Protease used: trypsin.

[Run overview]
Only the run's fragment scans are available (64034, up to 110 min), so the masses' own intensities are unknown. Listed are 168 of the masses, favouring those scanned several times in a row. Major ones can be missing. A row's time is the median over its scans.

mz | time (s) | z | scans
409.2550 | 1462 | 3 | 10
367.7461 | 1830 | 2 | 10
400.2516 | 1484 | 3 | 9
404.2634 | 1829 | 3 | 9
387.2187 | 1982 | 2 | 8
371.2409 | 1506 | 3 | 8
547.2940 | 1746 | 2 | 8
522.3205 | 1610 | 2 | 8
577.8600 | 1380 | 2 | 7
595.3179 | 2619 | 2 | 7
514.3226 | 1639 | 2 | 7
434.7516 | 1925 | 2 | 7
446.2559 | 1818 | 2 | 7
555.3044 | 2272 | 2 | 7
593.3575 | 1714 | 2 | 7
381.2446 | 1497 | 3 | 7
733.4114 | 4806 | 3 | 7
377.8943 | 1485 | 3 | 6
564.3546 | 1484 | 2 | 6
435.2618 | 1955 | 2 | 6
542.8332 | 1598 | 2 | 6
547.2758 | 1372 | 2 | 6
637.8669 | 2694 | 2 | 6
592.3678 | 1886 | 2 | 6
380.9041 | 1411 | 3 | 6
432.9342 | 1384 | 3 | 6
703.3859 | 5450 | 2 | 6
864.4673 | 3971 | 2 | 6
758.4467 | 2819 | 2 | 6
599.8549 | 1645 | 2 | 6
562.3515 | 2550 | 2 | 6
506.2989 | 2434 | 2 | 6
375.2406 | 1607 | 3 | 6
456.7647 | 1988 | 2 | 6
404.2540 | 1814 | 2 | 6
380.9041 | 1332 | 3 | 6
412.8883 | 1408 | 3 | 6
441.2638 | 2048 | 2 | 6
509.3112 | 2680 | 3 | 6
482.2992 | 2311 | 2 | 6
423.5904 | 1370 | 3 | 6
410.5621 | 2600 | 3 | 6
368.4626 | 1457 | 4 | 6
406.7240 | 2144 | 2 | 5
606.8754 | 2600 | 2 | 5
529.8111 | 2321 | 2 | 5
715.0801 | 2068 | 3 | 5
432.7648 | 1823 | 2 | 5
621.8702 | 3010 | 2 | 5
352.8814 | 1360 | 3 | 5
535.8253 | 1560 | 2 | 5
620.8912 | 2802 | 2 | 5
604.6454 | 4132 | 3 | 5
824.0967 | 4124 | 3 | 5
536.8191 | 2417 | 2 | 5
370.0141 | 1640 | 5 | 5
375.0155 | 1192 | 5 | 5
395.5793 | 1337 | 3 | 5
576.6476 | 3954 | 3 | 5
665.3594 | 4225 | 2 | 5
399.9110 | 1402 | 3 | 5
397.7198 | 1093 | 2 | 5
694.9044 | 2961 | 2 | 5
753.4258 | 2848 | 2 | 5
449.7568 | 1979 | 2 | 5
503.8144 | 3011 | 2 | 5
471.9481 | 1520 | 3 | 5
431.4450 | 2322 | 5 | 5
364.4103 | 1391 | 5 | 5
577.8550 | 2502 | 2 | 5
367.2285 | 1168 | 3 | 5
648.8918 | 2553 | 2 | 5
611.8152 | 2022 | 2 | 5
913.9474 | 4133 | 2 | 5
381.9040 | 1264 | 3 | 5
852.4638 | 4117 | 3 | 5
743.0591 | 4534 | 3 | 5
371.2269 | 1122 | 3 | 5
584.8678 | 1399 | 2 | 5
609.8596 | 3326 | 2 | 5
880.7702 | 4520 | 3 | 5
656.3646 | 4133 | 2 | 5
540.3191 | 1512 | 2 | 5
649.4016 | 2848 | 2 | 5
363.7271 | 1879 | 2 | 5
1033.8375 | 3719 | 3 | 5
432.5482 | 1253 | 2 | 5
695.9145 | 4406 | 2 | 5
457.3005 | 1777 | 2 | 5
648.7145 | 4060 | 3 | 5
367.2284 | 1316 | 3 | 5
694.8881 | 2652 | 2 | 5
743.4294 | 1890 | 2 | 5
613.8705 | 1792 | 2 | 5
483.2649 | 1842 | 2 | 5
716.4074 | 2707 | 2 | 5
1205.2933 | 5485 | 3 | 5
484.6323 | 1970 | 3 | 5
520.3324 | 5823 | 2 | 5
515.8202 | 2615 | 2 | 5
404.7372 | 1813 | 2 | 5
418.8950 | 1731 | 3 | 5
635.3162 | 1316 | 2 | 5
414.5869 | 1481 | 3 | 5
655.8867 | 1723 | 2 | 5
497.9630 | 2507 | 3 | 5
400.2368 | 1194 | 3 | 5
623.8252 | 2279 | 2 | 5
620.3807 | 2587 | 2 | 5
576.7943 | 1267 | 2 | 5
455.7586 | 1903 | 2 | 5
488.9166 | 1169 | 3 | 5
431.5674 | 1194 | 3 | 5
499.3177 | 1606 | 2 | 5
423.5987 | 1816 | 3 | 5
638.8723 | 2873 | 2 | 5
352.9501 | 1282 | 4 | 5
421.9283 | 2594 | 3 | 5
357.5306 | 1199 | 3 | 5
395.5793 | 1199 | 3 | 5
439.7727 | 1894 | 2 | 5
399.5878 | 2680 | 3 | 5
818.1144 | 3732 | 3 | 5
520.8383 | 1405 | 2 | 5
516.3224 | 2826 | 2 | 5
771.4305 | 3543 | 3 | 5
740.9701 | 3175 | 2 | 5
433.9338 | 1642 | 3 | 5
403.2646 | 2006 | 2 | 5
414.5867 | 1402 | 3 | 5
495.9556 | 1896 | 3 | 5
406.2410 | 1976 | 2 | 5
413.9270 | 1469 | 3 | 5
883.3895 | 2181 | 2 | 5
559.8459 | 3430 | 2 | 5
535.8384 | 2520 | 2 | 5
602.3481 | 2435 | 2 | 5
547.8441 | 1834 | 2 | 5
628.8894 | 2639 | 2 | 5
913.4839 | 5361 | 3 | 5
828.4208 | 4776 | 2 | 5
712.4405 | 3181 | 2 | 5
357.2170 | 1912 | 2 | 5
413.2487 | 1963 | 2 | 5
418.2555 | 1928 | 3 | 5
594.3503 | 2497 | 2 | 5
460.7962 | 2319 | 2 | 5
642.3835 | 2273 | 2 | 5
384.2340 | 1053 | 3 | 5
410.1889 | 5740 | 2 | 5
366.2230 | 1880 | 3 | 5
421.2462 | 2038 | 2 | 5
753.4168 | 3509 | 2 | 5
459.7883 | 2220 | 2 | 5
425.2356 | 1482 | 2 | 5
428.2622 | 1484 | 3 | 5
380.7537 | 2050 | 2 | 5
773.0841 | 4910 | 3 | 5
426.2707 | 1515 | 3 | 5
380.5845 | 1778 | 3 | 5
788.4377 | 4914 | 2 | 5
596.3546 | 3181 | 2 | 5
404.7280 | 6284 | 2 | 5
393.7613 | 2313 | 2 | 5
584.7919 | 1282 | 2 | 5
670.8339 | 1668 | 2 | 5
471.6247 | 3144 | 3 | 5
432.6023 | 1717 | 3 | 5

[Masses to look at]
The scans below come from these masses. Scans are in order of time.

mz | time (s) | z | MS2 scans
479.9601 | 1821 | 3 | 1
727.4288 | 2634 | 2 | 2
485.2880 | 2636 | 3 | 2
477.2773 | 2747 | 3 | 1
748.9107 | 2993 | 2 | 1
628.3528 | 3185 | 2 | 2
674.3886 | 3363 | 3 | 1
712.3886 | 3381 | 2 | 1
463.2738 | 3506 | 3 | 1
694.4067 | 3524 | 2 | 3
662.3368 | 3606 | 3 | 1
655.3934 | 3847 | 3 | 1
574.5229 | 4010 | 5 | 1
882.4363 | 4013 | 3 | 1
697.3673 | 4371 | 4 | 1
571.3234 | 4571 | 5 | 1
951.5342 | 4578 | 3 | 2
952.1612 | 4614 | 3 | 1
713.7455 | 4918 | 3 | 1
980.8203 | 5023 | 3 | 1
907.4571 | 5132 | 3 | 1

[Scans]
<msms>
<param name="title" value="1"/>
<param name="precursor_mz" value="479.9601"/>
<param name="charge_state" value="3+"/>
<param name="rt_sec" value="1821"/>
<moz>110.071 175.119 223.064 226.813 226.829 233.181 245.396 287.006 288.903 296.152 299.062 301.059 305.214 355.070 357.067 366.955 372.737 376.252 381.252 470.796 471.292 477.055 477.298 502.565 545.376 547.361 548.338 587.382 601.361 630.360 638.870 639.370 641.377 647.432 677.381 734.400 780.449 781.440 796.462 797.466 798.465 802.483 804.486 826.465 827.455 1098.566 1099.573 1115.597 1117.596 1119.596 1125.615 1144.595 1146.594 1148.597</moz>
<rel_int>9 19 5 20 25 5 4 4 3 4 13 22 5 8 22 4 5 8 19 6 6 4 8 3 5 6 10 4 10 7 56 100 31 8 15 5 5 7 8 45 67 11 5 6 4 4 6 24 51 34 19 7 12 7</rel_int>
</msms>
Peak identities: 175.119 -> y1 | 381.252 -> y4²⁺ | 376.252 -> b1 | 477.298 -> b2 | 548.338 -> b3 | 677.381 -> b4 | 734.400 -> b5 | 372.737 -> y4-NH3²⁺ | 305.214 -> tag ion
Call: [+304.2071]-ATAEGPK[+304.2071]R, highly likely, 90%

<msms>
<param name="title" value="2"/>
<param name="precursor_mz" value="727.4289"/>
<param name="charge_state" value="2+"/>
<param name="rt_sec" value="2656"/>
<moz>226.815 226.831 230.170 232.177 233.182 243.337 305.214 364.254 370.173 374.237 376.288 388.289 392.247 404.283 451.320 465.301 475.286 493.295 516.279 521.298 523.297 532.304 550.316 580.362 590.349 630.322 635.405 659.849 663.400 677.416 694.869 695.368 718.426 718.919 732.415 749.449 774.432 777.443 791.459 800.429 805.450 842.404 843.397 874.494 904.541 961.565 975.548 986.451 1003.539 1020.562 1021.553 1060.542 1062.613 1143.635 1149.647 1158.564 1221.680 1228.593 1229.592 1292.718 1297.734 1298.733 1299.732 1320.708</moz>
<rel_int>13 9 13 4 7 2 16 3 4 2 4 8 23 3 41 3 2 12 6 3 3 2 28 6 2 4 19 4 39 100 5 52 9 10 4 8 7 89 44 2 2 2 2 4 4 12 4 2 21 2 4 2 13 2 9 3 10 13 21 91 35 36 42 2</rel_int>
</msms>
Peak identities: 451.320 -> y1 | 580.362 -> y2 | 677.416 -> y3 | 791.459 -> y4 | 904.541 -> y5 | 961.565 -> y6 | 1062.613 -> y7 | 392.247 -> b1 | 493.295 -> b2 | 550.316 -> b3 | 663.400 -> b4 | 777.443 -> b5 | 874.494 -> b6 | 1003.539 -> b7 | 774.432 -> y4-NH3 | 523.297 -> y7-NH3²⁺ | 475.286 -> b2-H2O | 532.304 -> b3-H2O | 364.254 -> a1 | 465.301 -> a2 | 635.405 -> a4 | 749.449 -> a5 | 975.548 -> a7 | 718.426 -> precursor-H2O²⁺ | 718.919 -> precursor-NH3²⁺ | 305.214 -> tag ion
Call: [+304.2071]-STGINPEK[+304.2071], almost certain, 99%

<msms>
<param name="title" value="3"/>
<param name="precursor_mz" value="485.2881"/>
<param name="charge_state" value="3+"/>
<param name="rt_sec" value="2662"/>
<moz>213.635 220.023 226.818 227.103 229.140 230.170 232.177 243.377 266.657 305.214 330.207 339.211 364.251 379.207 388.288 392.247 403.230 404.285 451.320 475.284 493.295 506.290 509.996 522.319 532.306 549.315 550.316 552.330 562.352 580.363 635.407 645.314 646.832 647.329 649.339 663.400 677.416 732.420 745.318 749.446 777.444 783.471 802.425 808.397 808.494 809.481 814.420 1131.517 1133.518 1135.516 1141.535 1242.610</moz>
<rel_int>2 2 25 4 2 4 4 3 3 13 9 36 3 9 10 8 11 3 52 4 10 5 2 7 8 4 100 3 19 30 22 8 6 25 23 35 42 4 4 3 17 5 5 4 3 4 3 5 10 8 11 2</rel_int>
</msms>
Same neutral mass as scan 2, in a different charge state and at about the same time. Recurring here: scan 2's b1, b2, b3, b4, b5, y1, y2 and y3.
Peak identities: 451.320 -> y1 | 580.363 -> y2 | 677.416 -> y3 | 339.211 -> y3²⁺ | 392.247 -> b1 | 493.295 -> b2 | 550.316 -> b3 | 663.400 -> b4 | 777.444 -> b5 | 562.352 -> y2-H2O | 330.207 -> y3-H2O²⁺ | 475.284 -> b2-H2O | 532.306 -> b3-H2O | 364.251 -> a1 | 522.319 -> a3 | 635.407 -> a4 | 749.446 -> a5 | 227.103 -> PE internal | 305.214 -> tag ion
Call: [+304.2071]-STGINPEK[+304.2071], almost certain, 99%

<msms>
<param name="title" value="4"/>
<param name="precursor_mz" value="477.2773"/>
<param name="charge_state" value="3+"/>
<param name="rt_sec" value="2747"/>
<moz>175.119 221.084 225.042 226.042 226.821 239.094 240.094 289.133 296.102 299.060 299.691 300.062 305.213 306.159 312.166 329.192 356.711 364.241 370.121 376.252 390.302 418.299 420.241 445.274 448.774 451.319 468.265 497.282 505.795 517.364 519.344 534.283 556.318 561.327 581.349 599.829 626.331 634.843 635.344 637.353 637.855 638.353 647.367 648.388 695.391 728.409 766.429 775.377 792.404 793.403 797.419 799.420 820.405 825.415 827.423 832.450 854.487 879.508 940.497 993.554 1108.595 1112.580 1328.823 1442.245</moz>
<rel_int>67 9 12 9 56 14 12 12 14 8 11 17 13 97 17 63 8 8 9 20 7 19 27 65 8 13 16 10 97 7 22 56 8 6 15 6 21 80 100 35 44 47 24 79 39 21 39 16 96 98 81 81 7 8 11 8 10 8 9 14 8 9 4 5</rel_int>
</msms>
Peak identities: 175.119 -> y1 | 329.192 -> y3 | 299.691 -> y5²⁺ | 356.711 -> y6²⁺ | 448.774 -> y8²⁺ | 505.795 -> y9²⁺ | 420.241 -> b1 | 534.283 -> b2 | 647.367 -> b3 | 832.450 -> b5 | 312.166 -> y3-NH3 | 468.265 -> y4-NH3 | 581.349 -> y5-NH3 | 695.391 -> y6-NH3 | 766.429 -> y7-NH3 | 879.508 -> y8-NH3 | 993.554 -> y9-NH3 | 497.282 -> y9-NH3²⁺ | 305.213 -> tag ion
Call: [+304.2071]-DNLANLRPGR, almost certain, 99%

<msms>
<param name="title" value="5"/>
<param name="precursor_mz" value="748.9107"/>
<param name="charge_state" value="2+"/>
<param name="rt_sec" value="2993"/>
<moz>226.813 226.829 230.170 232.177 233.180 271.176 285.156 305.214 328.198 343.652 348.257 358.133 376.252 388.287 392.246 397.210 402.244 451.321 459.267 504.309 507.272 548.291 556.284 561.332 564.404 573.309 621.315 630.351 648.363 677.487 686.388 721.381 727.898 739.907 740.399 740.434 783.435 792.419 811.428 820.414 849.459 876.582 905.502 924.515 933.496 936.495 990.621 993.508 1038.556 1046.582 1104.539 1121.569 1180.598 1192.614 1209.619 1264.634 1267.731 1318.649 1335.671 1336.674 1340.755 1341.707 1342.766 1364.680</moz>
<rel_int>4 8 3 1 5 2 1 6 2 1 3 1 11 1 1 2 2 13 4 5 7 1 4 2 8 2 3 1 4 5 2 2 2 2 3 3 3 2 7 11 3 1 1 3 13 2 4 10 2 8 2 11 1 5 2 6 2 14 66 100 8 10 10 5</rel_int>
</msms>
Peak identities: 402.244 -> y4 | 459.267 -> y5 | 573.309 -> y6 | 686.388 -> y7 | 849.459 -> y8 | 936.495 -> y9 | 993.508 -> y10 | 1121.569 -> y11 | 376.252 -> b1 | 504.309 -> b2 | 561.332 -> b3 | 648.363 -> b4 | 811.428 -> b5 | 924.515 -> b6 | 1038.556 -> b7 | 1209.619 -> b10 | 271.176 -> y2-NH3 | 328.198 -> y3-NH3 | 556.284 -> y6-NH3 | 1104.539 -> y11-NH3 | 630.351 -> b4-H2O | 348.257 -> a1 | 783.435 -> a5 | 739.907 -> precursor-H2O²⁺ | 740.399 -> precursor-NH3²⁺ | 285.156 -> LNG internal | 305.214 -> tag ion
Call: [+304.2071]-AQGSYLNGGGLR, almost certain, 99%

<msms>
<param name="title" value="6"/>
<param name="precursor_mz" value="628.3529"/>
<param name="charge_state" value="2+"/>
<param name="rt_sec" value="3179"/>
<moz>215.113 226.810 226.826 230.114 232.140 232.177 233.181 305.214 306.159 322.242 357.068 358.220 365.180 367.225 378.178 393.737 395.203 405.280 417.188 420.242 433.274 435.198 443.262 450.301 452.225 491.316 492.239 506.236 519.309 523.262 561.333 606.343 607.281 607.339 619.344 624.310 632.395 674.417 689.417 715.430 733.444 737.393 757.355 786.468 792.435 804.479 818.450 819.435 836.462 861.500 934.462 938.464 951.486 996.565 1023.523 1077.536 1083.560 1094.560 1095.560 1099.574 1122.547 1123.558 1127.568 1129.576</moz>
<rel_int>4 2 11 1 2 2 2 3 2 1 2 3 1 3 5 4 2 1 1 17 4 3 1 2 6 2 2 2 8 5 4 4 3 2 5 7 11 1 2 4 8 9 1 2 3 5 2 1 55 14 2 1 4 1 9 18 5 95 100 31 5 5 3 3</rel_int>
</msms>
Peak identities: 232.140 -> y2 | 395.203 -> y3 | 452.225 -> y4 | 523.262 -> y5 | 624.310 -> y6 | 737.393 -> y7 | 836.462 -> y8 | 420.242 -> b1 | 519.309 -> b2 | 632.395 -> b3 | 733.444 -> b4 | 804.479 -> b5 | 861.500 -> b6 | 215.113 -> y2-NH3 | 378.178 -> y3-NH3 | 435.198 -> y4-NH3 | 506.236 -> y5-NH3 | 607.281 -> y6-NH3 | 818.450 -> y8-H2O | 819.435 -> y8-NH3 | 715.430 -> b4-H2O | 786.468 -> b5-H2O | 491.316 -> a2 | 619.344 -> precursor-H2O²⁺ | 230.114 -> TAG internal | 305.214 -> tag ion
Call: [+304.2071]-DVLTAGYGR, almost certain, 99%

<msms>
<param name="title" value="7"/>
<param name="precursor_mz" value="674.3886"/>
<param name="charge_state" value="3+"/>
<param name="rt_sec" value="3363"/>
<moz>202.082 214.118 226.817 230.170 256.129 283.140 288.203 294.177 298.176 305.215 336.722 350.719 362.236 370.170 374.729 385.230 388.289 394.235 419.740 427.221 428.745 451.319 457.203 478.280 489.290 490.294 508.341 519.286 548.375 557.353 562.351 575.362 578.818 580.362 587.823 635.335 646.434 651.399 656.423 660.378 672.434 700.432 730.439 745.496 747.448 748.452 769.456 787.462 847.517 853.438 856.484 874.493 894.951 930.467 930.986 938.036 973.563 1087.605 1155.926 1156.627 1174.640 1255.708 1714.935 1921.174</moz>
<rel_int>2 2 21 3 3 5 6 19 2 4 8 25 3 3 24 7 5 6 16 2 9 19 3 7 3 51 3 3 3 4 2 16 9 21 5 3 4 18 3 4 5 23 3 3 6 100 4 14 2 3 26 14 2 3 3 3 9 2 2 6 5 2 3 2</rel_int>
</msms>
Peak identities: 451.319 -> y1 | 580.362 -> y2 | 651.399 -> y3 | 748.452 -> y4 | 374.729 -> y4²⁺ | 847.517 -> y5 | 362.236 -> b1 | 490.294 -> b2 | 700.432 -> b4 | 787.462 -> b5 | 874.493 -> b6 | 973.563 -> b7 | 1087.605 -> b8 | 1174.640 -> b9 | 562.351 -> y2-H2O | 730.439 -> y4-H2O | 769.456 -> b5-H2O | 856.484 -> b6-H2O | 1156.627 -> b9-H2O | 672.434 -> a4 | 202.082 -> NS internal | 214.118 -> VN internal | 298.176 -> PLS internal | 305.215 -> tag ion
Call: [+304.2071]-GQPLSSVNSVPAEK[+304.2071], almost certain, 99%

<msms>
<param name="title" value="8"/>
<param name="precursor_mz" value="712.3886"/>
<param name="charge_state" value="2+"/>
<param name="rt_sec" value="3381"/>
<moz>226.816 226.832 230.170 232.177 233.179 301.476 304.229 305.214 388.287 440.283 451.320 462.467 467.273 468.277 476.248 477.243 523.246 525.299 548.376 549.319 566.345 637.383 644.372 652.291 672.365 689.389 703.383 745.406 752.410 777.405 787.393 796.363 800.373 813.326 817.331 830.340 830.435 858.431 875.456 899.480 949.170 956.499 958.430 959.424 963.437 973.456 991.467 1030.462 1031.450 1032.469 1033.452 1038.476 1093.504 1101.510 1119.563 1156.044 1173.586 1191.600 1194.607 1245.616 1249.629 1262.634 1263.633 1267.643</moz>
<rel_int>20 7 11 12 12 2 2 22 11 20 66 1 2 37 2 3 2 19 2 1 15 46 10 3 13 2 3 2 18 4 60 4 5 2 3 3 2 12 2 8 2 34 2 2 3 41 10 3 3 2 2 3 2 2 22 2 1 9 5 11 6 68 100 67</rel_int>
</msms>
Peak identities: 451.320 -> y1 | 566.345 -> y2 | 637.383 -> y3 | 752.410 -> y4 | 899.480 -> y5 | 956.499 -> y6 | 468.277 -> b1 | 525.299 -> b2 | 672.365 -> b3 | 787.393 -> b4 | 858.431 -> b5 | 973.456 -> b6 | 549.319 -> y2-NH3 | 440.283 -> a1 | 644.372 -> a3 | 830.435 -> a5 | 703.383 -> precursor-H2O²⁺ | 305.214 -> tag ion
Call: [+304.2071]-YGFDADK[+304.2071], almost certain, 99%

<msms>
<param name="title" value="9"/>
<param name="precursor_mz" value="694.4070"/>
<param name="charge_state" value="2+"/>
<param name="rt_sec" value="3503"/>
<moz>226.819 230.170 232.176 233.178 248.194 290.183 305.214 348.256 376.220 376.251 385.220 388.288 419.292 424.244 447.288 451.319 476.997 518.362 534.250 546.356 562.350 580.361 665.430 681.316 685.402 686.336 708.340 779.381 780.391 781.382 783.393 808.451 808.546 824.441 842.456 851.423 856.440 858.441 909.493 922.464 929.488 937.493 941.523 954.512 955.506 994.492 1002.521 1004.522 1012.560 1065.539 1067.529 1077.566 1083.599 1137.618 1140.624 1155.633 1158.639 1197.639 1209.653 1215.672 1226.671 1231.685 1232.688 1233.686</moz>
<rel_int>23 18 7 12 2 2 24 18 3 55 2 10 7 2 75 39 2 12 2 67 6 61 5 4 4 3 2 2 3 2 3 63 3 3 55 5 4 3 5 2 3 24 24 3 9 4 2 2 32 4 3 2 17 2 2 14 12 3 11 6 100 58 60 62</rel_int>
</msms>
Peak identities: 451.319 -> y1 | 580.361 -> y2 | 842.456 -> y4 | 941.523 -> y5 | 1012.560 -> y6 | 376.251 -> b1 | 447.288 -> b2 | 546.356 -> b3 | 808.451 -> b5 | 937.493 -> b6 | 562.350 -> y2-H2O | 824.441 -> y4-H2O | 348.256 -> a1 | 419.292 -> a2 | 518.362 -> a3 | 909.493 -> a6 | 685.402 -> precursor-H2O²⁺ | 305.214 -> tag ion
Call: [+304.2071]-AAVFDEK[+304.2071], highly likely, 90%

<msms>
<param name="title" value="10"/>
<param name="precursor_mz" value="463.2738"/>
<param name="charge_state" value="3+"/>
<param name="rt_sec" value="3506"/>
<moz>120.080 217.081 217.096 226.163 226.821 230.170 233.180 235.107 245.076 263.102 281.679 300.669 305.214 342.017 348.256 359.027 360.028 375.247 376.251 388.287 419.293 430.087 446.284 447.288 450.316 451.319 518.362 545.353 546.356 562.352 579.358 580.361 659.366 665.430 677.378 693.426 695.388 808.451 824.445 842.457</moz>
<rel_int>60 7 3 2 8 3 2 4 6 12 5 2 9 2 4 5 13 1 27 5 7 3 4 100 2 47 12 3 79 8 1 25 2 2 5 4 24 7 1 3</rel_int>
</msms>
The same neutral mass as scan 9, in a different charge state and at about the same time. Recurring here: that scan's b1, b2, b3, b5, y1, y2 and y4.
Peak identities: 451.319 -> y1 | 226.163 -> y1²⁺ | 580.361 -> y2 | 695.388 -> y3 | 842.457 -> y4 | 376.251 -> b1 | 447.288 -> b2 | 546.356 -> b3 | 693.426 -> b4 | 808.451 -> b5 | 562.352 -> y2-H2O | 281.679 -> y2-H2O²⁺ | 677.378 -> y3-H2O | 824.445 -> y4-H2O | 348.256 -> a1 | 419.293 -> a2 | 518.362 -> a3 | 665.430 -> a4 | 217.081 -> DE-CO internal | 235.107 -> FD-CO internal | 245.076 -> DE internal | 263.102 -> FD internal | 120.080 -> F immonium | 305.214 -> tag ion
Call: [+304.2071]-AAVFDEK[+304.2071], almost certain, 99%

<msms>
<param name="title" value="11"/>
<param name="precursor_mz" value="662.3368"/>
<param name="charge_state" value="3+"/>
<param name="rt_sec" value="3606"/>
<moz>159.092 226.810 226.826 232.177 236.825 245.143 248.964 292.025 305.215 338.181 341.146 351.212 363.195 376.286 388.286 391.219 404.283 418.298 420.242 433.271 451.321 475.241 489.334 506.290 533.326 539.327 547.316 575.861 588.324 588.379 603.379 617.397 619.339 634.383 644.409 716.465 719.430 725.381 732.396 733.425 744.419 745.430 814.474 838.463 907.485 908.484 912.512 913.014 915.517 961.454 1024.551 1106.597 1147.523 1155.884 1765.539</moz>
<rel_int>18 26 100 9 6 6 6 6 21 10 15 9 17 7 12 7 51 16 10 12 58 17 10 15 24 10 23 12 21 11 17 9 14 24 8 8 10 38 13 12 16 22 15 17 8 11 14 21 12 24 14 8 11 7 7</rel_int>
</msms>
Peak identities: 338.181 -> y2 | 475.241 -> y3 | 588.324 -> y4 | 725.381 -> y5 | 363.195 -> y5²⁺ | 838.463 -> y6 | 1024.551 -> y7 | 506.290 -> b3 | 961.454 -> b7 | 1147.523 -> b8 | 341.146 -> PEN internal | 159.092 -> W immonium | 305.215 -> tag ion
Call: [+304.2071]-GSGPENDWLHLHYR, almost certain, 99%

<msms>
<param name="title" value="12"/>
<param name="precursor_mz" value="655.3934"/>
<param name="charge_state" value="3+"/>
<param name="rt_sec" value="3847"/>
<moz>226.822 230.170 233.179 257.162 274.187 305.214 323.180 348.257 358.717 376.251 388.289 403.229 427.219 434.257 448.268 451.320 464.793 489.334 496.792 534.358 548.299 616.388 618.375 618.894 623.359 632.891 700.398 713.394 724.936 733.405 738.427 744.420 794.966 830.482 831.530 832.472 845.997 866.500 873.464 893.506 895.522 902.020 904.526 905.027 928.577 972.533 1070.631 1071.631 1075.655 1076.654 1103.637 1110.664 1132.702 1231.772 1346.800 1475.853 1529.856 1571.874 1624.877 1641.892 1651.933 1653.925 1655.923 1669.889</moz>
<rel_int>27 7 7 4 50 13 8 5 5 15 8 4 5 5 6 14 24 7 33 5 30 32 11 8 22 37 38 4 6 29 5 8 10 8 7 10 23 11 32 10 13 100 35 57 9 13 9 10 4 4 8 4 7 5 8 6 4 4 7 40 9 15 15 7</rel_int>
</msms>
Peak identities: 274.187 -> y2 | 403.229 -> y3 | 700.398 -> y6 | 1132.702 -> y7 | 1231.772 -> y8 | 616.388 -> y8²⁺ | 1346.800 -> y9 | 1475.853 -> y10 | 738.427 -> y10²⁺ | 794.966 -> y11²⁺ | 376.251 -> b1 | 489.334 -> b2 | 618.375 -> b3 | 733.405 -> b4 | 832.472 -> b5 | 632.891 -> b6²⁺ | 724.936 -> b8²⁺ | 845.997 -> b10²⁺ | 895.522 -> b11²⁺ | 257.162 -> y2-NH3 | 348.257 -> a1 | 427.219 -> PSIE internal | 305.214 -> tag ion
Call: [+304.2071]-ALEN[+0.9840]VK[+304.2071]PSIEVR, almost certain, 99%

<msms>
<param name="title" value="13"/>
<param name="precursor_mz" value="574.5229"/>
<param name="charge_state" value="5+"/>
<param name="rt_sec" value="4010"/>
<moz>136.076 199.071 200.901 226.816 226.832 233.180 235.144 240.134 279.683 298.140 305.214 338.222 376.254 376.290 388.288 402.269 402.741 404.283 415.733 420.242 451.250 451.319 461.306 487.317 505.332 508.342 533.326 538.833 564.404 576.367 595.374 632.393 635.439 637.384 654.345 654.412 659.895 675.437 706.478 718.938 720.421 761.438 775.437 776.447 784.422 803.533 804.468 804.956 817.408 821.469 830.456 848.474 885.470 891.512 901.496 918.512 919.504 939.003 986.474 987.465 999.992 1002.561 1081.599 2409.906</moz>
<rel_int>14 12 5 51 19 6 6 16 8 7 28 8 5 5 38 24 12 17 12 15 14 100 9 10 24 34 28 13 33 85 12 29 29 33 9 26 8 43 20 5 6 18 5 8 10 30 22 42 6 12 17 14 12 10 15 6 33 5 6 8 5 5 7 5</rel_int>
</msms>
Peak identities: 451.319 -> y1 | 508.342 -> y2 | 637.384 -> y3 | 784.422 -> y4 | 885.470 -> y5 | 404.283 -> b1 | 505.332 -> b2 | 576.367 -> b3 | 675.437 -> b4 | 654.412 -> b7²⁺ | 718.938 -> b8²⁺ | 776.447 -> b9²⁺ | 804.956 -> b10²⁺ | 720.421 -> y4-CH4SO | 821.469 -> y5-CH4SO | 487.317 -> b2-H2O | 376.290 -> a1 | 136.076 -> Y immonium | 305.214 -> tag ion
Call: [+304.2071]-VTAVEAK[+304.2071]EDGIYVTM[+15.9949]EGK[+304.2071], almost certain, 99%
Probable second peptide in the scan: [+304.2071]-DLVESAPAALK[+304.2071] [z=3] - 533.326 -> b2 | 564.404 -> y2 | 632.393 -> b3 | 635.439 -> y3 | 706.478 -> y4 | 761.438 -> b4 | 803.533 -> y5 | 848.474 -> b5 | 919.504 -> b6

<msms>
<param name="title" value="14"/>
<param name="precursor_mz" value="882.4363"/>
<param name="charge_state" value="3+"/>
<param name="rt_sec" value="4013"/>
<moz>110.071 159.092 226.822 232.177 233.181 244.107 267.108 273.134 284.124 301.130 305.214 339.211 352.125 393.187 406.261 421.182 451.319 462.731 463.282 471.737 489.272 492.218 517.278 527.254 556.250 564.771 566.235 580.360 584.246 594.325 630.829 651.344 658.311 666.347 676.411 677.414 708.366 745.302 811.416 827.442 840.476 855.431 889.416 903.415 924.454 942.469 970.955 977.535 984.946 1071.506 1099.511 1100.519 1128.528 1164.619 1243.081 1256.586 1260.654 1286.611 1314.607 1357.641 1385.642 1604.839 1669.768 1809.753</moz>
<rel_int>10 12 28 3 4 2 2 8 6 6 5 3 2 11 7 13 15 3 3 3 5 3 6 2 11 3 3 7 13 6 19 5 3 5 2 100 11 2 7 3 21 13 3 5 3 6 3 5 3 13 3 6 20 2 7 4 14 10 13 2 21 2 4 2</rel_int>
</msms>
Peak identities: 451.319 -> y1 | 580.360 -> y2 | 677.414 -> y3 | 339.211 -> y3²⁺ | 840.476 -> y4 | 977.535 -> y5 | 489.272 -> y5²⁺ | 1260.654 -> y8 | 630.829 -> y8²⁺ | 666.347 -> y9²⁺ | 406.261 -> b1 | 463.282 -> b2 | 594.325 -> b3 | 651.344 -> b4 | 708.366 -> b5 | 855.431 -> b6 | 942.469 -> b7 | 1071.506 -> b8 | 1128.528 -> b9 | 1314.607 -> b10 | 1385.642 -> b11 | 903.415 -> b15²⁺ | 984.946 -> b16²⁺ | 924.454 -> b7-H2O | 827.442 -> a6 | 1286.611 -> a10 | 1357.641 -> a11 | 244.107 -> GW internal | 267.108 -> EH internal | 273.134 -> HY-CO internal | 284.124 -> PGE internal | 301.130 -> HY internal | 421.182 -> PGEH internal | 584.246 -> PGEHY internal | 110.071 -> H immonium | 159.092 -> W immonium | 305.214 -> tag ion
Call: [+304.2071]-TGMGGFSEGWAPGEHYPEK[+304.2071], almost certain, 99%

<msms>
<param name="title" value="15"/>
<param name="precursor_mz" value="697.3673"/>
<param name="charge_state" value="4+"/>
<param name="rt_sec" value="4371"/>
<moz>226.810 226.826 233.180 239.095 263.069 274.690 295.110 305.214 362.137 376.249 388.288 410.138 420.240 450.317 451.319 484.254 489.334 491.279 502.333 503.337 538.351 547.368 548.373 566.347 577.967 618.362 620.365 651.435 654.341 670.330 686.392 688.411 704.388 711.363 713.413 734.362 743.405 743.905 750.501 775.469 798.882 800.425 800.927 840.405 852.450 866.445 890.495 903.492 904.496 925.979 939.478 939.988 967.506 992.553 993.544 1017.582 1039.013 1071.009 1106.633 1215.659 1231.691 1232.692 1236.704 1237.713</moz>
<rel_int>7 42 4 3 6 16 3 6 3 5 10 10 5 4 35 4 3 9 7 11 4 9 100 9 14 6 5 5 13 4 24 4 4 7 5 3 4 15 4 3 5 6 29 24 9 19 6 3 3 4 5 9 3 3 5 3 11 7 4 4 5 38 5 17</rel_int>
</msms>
Peak identities: 451.319 -> y1 | 548.373 -> y2 | 274.690 -> y2²⁺ | 420.240 -> b1 | 491.279 -> b2 | 654.341 -> b3 | 711.363 -> b4 | 840.405 -> b5 | 939.478 -> b6 | 686.392 -> b7²⁺ | 305.214 -> tag ion
Call: [+304.2071]-DAYGEVK[+304.2071]EN[+0.9840]MFMDVPK[+304.2071], highly likely, 85%; alternatively something else, less likely, 15%

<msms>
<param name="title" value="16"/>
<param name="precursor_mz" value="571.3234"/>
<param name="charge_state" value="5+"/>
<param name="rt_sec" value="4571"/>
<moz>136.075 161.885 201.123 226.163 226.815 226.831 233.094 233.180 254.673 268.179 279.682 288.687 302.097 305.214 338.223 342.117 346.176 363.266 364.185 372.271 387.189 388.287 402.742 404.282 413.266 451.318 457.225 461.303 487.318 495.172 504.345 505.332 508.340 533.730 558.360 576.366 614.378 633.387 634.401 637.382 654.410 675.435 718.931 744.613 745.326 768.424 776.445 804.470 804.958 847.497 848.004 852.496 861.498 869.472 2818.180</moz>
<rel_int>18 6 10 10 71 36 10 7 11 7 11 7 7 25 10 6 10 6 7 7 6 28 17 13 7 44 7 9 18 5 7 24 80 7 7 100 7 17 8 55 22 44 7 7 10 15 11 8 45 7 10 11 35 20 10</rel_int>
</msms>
Against scan 13, the neutral mass is about 16.00 Da lighter. The peaks in common include that scan's b4, b7²⁺, b8²⁺, b9²⁺, b10²⁺, y1, y2 and y3. Moved by the same mass: scan 13's y4 to 768.424, y5 to 869.472.
Peak identities: 451.318 -> y1 | 226.163 -> y1²⁺ | 508.340 -> y2 | 254.673 -> y2²⁺ | 637.382 -> y3 | 768.424 -> y4 | 869.472 -> y5 | 404.282 -> b1 | 505.332 -> b2 | 576.366 -> b3 | 675.435 -> b4 | 804.470 -> b5 | 654.410 -> b7²⁺ | 718.931 -> b8²⁺ | 776.445 -> b9²⁺ | 804.958 -> b10²⁺ | 861.498 -> b11²⁺ | 487.318 -> b2-H2O | 558.360 -> b3-H2O | 852.496 -> b11-H2O²⁺ | 201.123 -> VT internal | 233.094 -> TM internal | 302.097 -> EDG internal | 346.176 -> YVT-H2O internal | 364.185 -> YVT internal | 504.345 -> AK[+304.2071] internal | 633.387 -> EAK[+304.2071] internal | 136.075 -> Y immonium | 305.214 -> tag ion
Call: [+304.2071]-VTAVEAK[+304.2071]EDGIYVTMEGK[+304.2071], almost certain, 99%

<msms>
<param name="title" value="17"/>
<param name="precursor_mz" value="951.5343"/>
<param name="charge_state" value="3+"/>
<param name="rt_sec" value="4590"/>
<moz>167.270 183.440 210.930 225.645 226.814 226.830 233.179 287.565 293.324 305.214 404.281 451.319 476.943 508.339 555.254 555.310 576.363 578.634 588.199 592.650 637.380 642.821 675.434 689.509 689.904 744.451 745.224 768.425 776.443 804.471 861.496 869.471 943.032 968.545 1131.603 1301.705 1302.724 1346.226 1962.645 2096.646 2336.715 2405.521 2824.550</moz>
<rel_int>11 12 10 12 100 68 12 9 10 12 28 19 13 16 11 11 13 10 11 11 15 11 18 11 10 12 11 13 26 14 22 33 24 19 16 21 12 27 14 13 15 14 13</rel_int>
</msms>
Same neutral mass as scan 16, in a different charge state and at about the same time. Shared peaks include scan 16's b5, b9²⁺, b11²⁺, y1, y2, y3, y4 and y5.
Peak identities: 451.319 -> y1 | 508.339 -> y2 | 637.380 -> y3 | 768.425 -> y4 | 869.471 -> y5 | 968.545 -> y6 | 1131.603 -> y7 | 1301.705 -> y9 | 404.281 -> b1 | 576.363 -> b3 | 675.434 -> b4 | 804.471 -> b5 | 776.443 -> b9²⁺ | 861.496 -> b11²⁺ | 943.032 -> b12²⁺ | 305.214 -> tag ion
Call: [+304.2071]-VTAVEAK[+304.2071]EDGIYVTMEGK[+304.2071], almost certain, 99%

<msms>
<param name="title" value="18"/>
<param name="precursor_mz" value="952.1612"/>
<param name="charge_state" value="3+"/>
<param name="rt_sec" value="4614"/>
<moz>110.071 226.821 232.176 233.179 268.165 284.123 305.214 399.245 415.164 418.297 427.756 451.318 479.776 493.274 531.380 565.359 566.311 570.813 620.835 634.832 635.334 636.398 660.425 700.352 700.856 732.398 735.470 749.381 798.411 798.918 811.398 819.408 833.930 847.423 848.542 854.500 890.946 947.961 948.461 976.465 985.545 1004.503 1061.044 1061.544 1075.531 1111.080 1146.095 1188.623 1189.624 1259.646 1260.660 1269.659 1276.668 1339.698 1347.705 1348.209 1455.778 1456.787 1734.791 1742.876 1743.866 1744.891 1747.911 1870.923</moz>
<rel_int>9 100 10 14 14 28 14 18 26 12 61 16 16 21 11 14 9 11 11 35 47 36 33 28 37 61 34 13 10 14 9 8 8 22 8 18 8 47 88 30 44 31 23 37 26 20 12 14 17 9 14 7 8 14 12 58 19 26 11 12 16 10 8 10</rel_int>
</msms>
Peak identities: 732.398 -> y7 | 847.423 -> y8 | 976.465 -> y9 | 1075.531 -> y10 | 1188.623 -> y11 | 1259.646 -> y12 | 1455.778 -> y14 | 418.297 -> b1 | 531.380 -> b2 | 660.425 -> b3 | 399.245 -> b4²⁺ | 854.500 -> b5 | 427.756 -> b5²⁺ | 985.545 -> b6 | 493.274 -> b6²⁺ | 634.832 -> b9²⁺ | 700.352 -> b10²⁺ | 798.411 -> b12²⁺ | 833.930 -> b13²⁺ | 268.165 -> PVA internal | 284.123 -> PGE internal | 415.164 -> MPGE internal | 110.071 -> H immonium | 305.214 -> tag ion | 635.334 -> b9²⁺ isotope | 700.856 -> b10²⁺ isotope | 798.918 -> b12²⁺ isotope | 1189.624 -> y11 isotope | 1260.660 -> y12 isotope | 1456.787 -> y14 isotope
Call: [+304.2071]-LIEHGMPGEMPVAIVEN[+0.9840]GTAVTQR, almost certain, 98%

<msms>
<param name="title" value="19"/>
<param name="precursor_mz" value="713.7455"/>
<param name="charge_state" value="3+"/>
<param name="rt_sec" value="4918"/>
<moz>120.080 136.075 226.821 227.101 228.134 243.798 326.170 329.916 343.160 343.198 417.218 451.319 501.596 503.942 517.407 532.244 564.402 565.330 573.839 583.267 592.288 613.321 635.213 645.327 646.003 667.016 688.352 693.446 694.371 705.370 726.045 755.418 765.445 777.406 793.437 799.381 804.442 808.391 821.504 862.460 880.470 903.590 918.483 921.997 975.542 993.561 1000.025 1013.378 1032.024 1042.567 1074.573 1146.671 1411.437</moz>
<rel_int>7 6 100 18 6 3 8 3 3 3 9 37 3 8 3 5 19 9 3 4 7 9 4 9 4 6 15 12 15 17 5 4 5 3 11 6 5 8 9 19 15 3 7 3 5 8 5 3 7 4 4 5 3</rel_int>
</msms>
Peak identities: 451.319 -> y1 | 564.402 -> y2 | 693.446 -> y3 | 821.504 -> y4 | 1146.671 -> y7 | 573.839 -> y7²⁺ | 565.330 -> b2 | 694.371 -> b3 | 793.437 -> b4 | 880.470 -> b5 | 993.561 -> b6 | 862.460 -> b5-H2O | 975.542 -> b6-H2O | 765.445 -> a4 | 326.170 -> PEV internal | 583.267 -> PEVQE internal | 136.075 -> Y immonium
Call: [+304.2071]-PYEVSIPEVQELK[+304.2071], almost certain, 99%

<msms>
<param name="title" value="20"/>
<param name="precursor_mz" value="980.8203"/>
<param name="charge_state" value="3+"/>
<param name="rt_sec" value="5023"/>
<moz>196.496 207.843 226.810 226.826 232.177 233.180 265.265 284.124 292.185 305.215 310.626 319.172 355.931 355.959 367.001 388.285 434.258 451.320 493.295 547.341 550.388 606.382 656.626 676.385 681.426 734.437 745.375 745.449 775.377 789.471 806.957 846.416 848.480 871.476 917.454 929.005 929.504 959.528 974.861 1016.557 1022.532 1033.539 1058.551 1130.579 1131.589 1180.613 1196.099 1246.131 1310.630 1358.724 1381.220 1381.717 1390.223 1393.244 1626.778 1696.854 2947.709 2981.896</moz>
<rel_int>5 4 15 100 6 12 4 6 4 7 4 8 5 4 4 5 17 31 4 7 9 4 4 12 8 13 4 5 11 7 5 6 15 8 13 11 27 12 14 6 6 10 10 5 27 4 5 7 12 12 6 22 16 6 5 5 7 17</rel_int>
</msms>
Peak identities: 319.172 -> y3 | 775.377 -> y7 | 846.416 -> y8 | 917.454 -> y9 | 1310.630 -> y12 | 493.295 -> b2 | 606.382 -> b3 | 734.437 -> b4 | 848.480 -> b5 | 1016.557 -> b7 | 1131.589 -> b8 | 305.215 -> tag ion
Call: [+304.2071]-STLQNPADPESSVMYVAAPIMDGSR, highly likely, 90%

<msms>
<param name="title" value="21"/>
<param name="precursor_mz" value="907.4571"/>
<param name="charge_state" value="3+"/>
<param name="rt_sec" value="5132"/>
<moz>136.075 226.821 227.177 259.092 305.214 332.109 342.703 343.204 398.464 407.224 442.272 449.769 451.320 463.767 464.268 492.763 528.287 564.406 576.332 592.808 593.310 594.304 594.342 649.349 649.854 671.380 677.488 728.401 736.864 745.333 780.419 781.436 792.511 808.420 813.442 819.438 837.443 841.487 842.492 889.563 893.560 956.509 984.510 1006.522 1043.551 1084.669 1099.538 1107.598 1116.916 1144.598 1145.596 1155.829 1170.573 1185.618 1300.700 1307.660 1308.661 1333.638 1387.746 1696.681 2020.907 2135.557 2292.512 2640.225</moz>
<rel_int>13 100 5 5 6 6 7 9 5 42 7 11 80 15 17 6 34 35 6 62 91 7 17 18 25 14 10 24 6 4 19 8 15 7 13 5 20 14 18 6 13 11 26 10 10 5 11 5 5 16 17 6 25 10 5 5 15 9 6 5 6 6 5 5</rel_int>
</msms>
Peak identities: 451.320 -> y1 | 564.406 -> y2 | 677.488 -> y3 | 792.511 -> y4 | 893.560 -> y5 | 1300.700 -> y8 | 594.342 -> b3 | 780.419 -> b4 | 837.443 -> b5 | 984.510 -> b6 | 1099.538 -> b7 | 1170.573 -> b8 | 1333.638 -> b9 | 576.332 -> b3-H2O | 819.438 -> b5-H2O | 956.509 -> a6 | 332.109 -> SDE internal | 136.075 -> Y immonium | 305.214 -> tag ion
Call: [+304.2071]-STTWGFN[+0.9840]AYSDEYTDLIK[+304.2071], almost certain, 99%

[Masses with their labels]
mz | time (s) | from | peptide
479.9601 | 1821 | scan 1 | [+304.2071]-ATAEGPK[+304.2071]R
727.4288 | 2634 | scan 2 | [+304.2071]-STGINPEK[+304.2071]
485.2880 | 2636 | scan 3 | [+304.2071]-STGINPEK[+304.2071]
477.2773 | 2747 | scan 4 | [+304.2071]-DNLANLRPGR
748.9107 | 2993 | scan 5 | [+304.2071]-AQGSYLNGGGLR
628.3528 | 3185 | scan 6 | [+304.2071]-DVLTAGYGR
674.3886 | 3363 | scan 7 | [+304.2071]-GQPLSSVNSVPAEK[+304.2071]
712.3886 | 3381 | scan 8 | [+304.2071]-YGFDADK[+304.2071]
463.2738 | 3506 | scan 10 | [+304.2071]-AAVFDEK[+304.2071]
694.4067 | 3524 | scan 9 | [+304.2071]-AAVFDEK[+304.2071]
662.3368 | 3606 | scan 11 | [+304.2071]-GSGPENDWLHLHYR
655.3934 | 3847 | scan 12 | [+304.2071]-ALEN[+0.9840]VK[+304.2071]PSIEVR
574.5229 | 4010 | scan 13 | [+304.2071]-VTAVEAK[+304.2071]EDGIYVTM[+15.9949]EGK[+304.2071]
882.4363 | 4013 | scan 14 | [+304.2071]-TGMGGFSEGWAPGEHYPEK[+304.2071]
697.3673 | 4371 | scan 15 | [+304.2071]-DAYGEVK[+304.2071]EN[+0.9840]MFMDVPK[+304.2071]
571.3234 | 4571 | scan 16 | [+304.2071]-VTAVEAK[+304.2071]EDGIYVTMEGK[+304.2071]
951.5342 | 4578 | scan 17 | [+304.2071]-VTAVEAK[+304.2071]EDGIYVTMEGK[+304.2071]
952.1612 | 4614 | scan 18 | [+304.2071]-LIEHGMPGEMPVAIVEN[+0.9840]GTAVTQR
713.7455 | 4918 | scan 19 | [+304.2071]-PYEVSIPEVQELK[+304.2071]
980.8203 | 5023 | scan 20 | [+304.2071]-STLQNPADPESSVMYVAAPIMDGSR
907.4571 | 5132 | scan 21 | [+304.2071]-STTWGFN[+0.9840]AYSDEYTDLIK[+304.2071]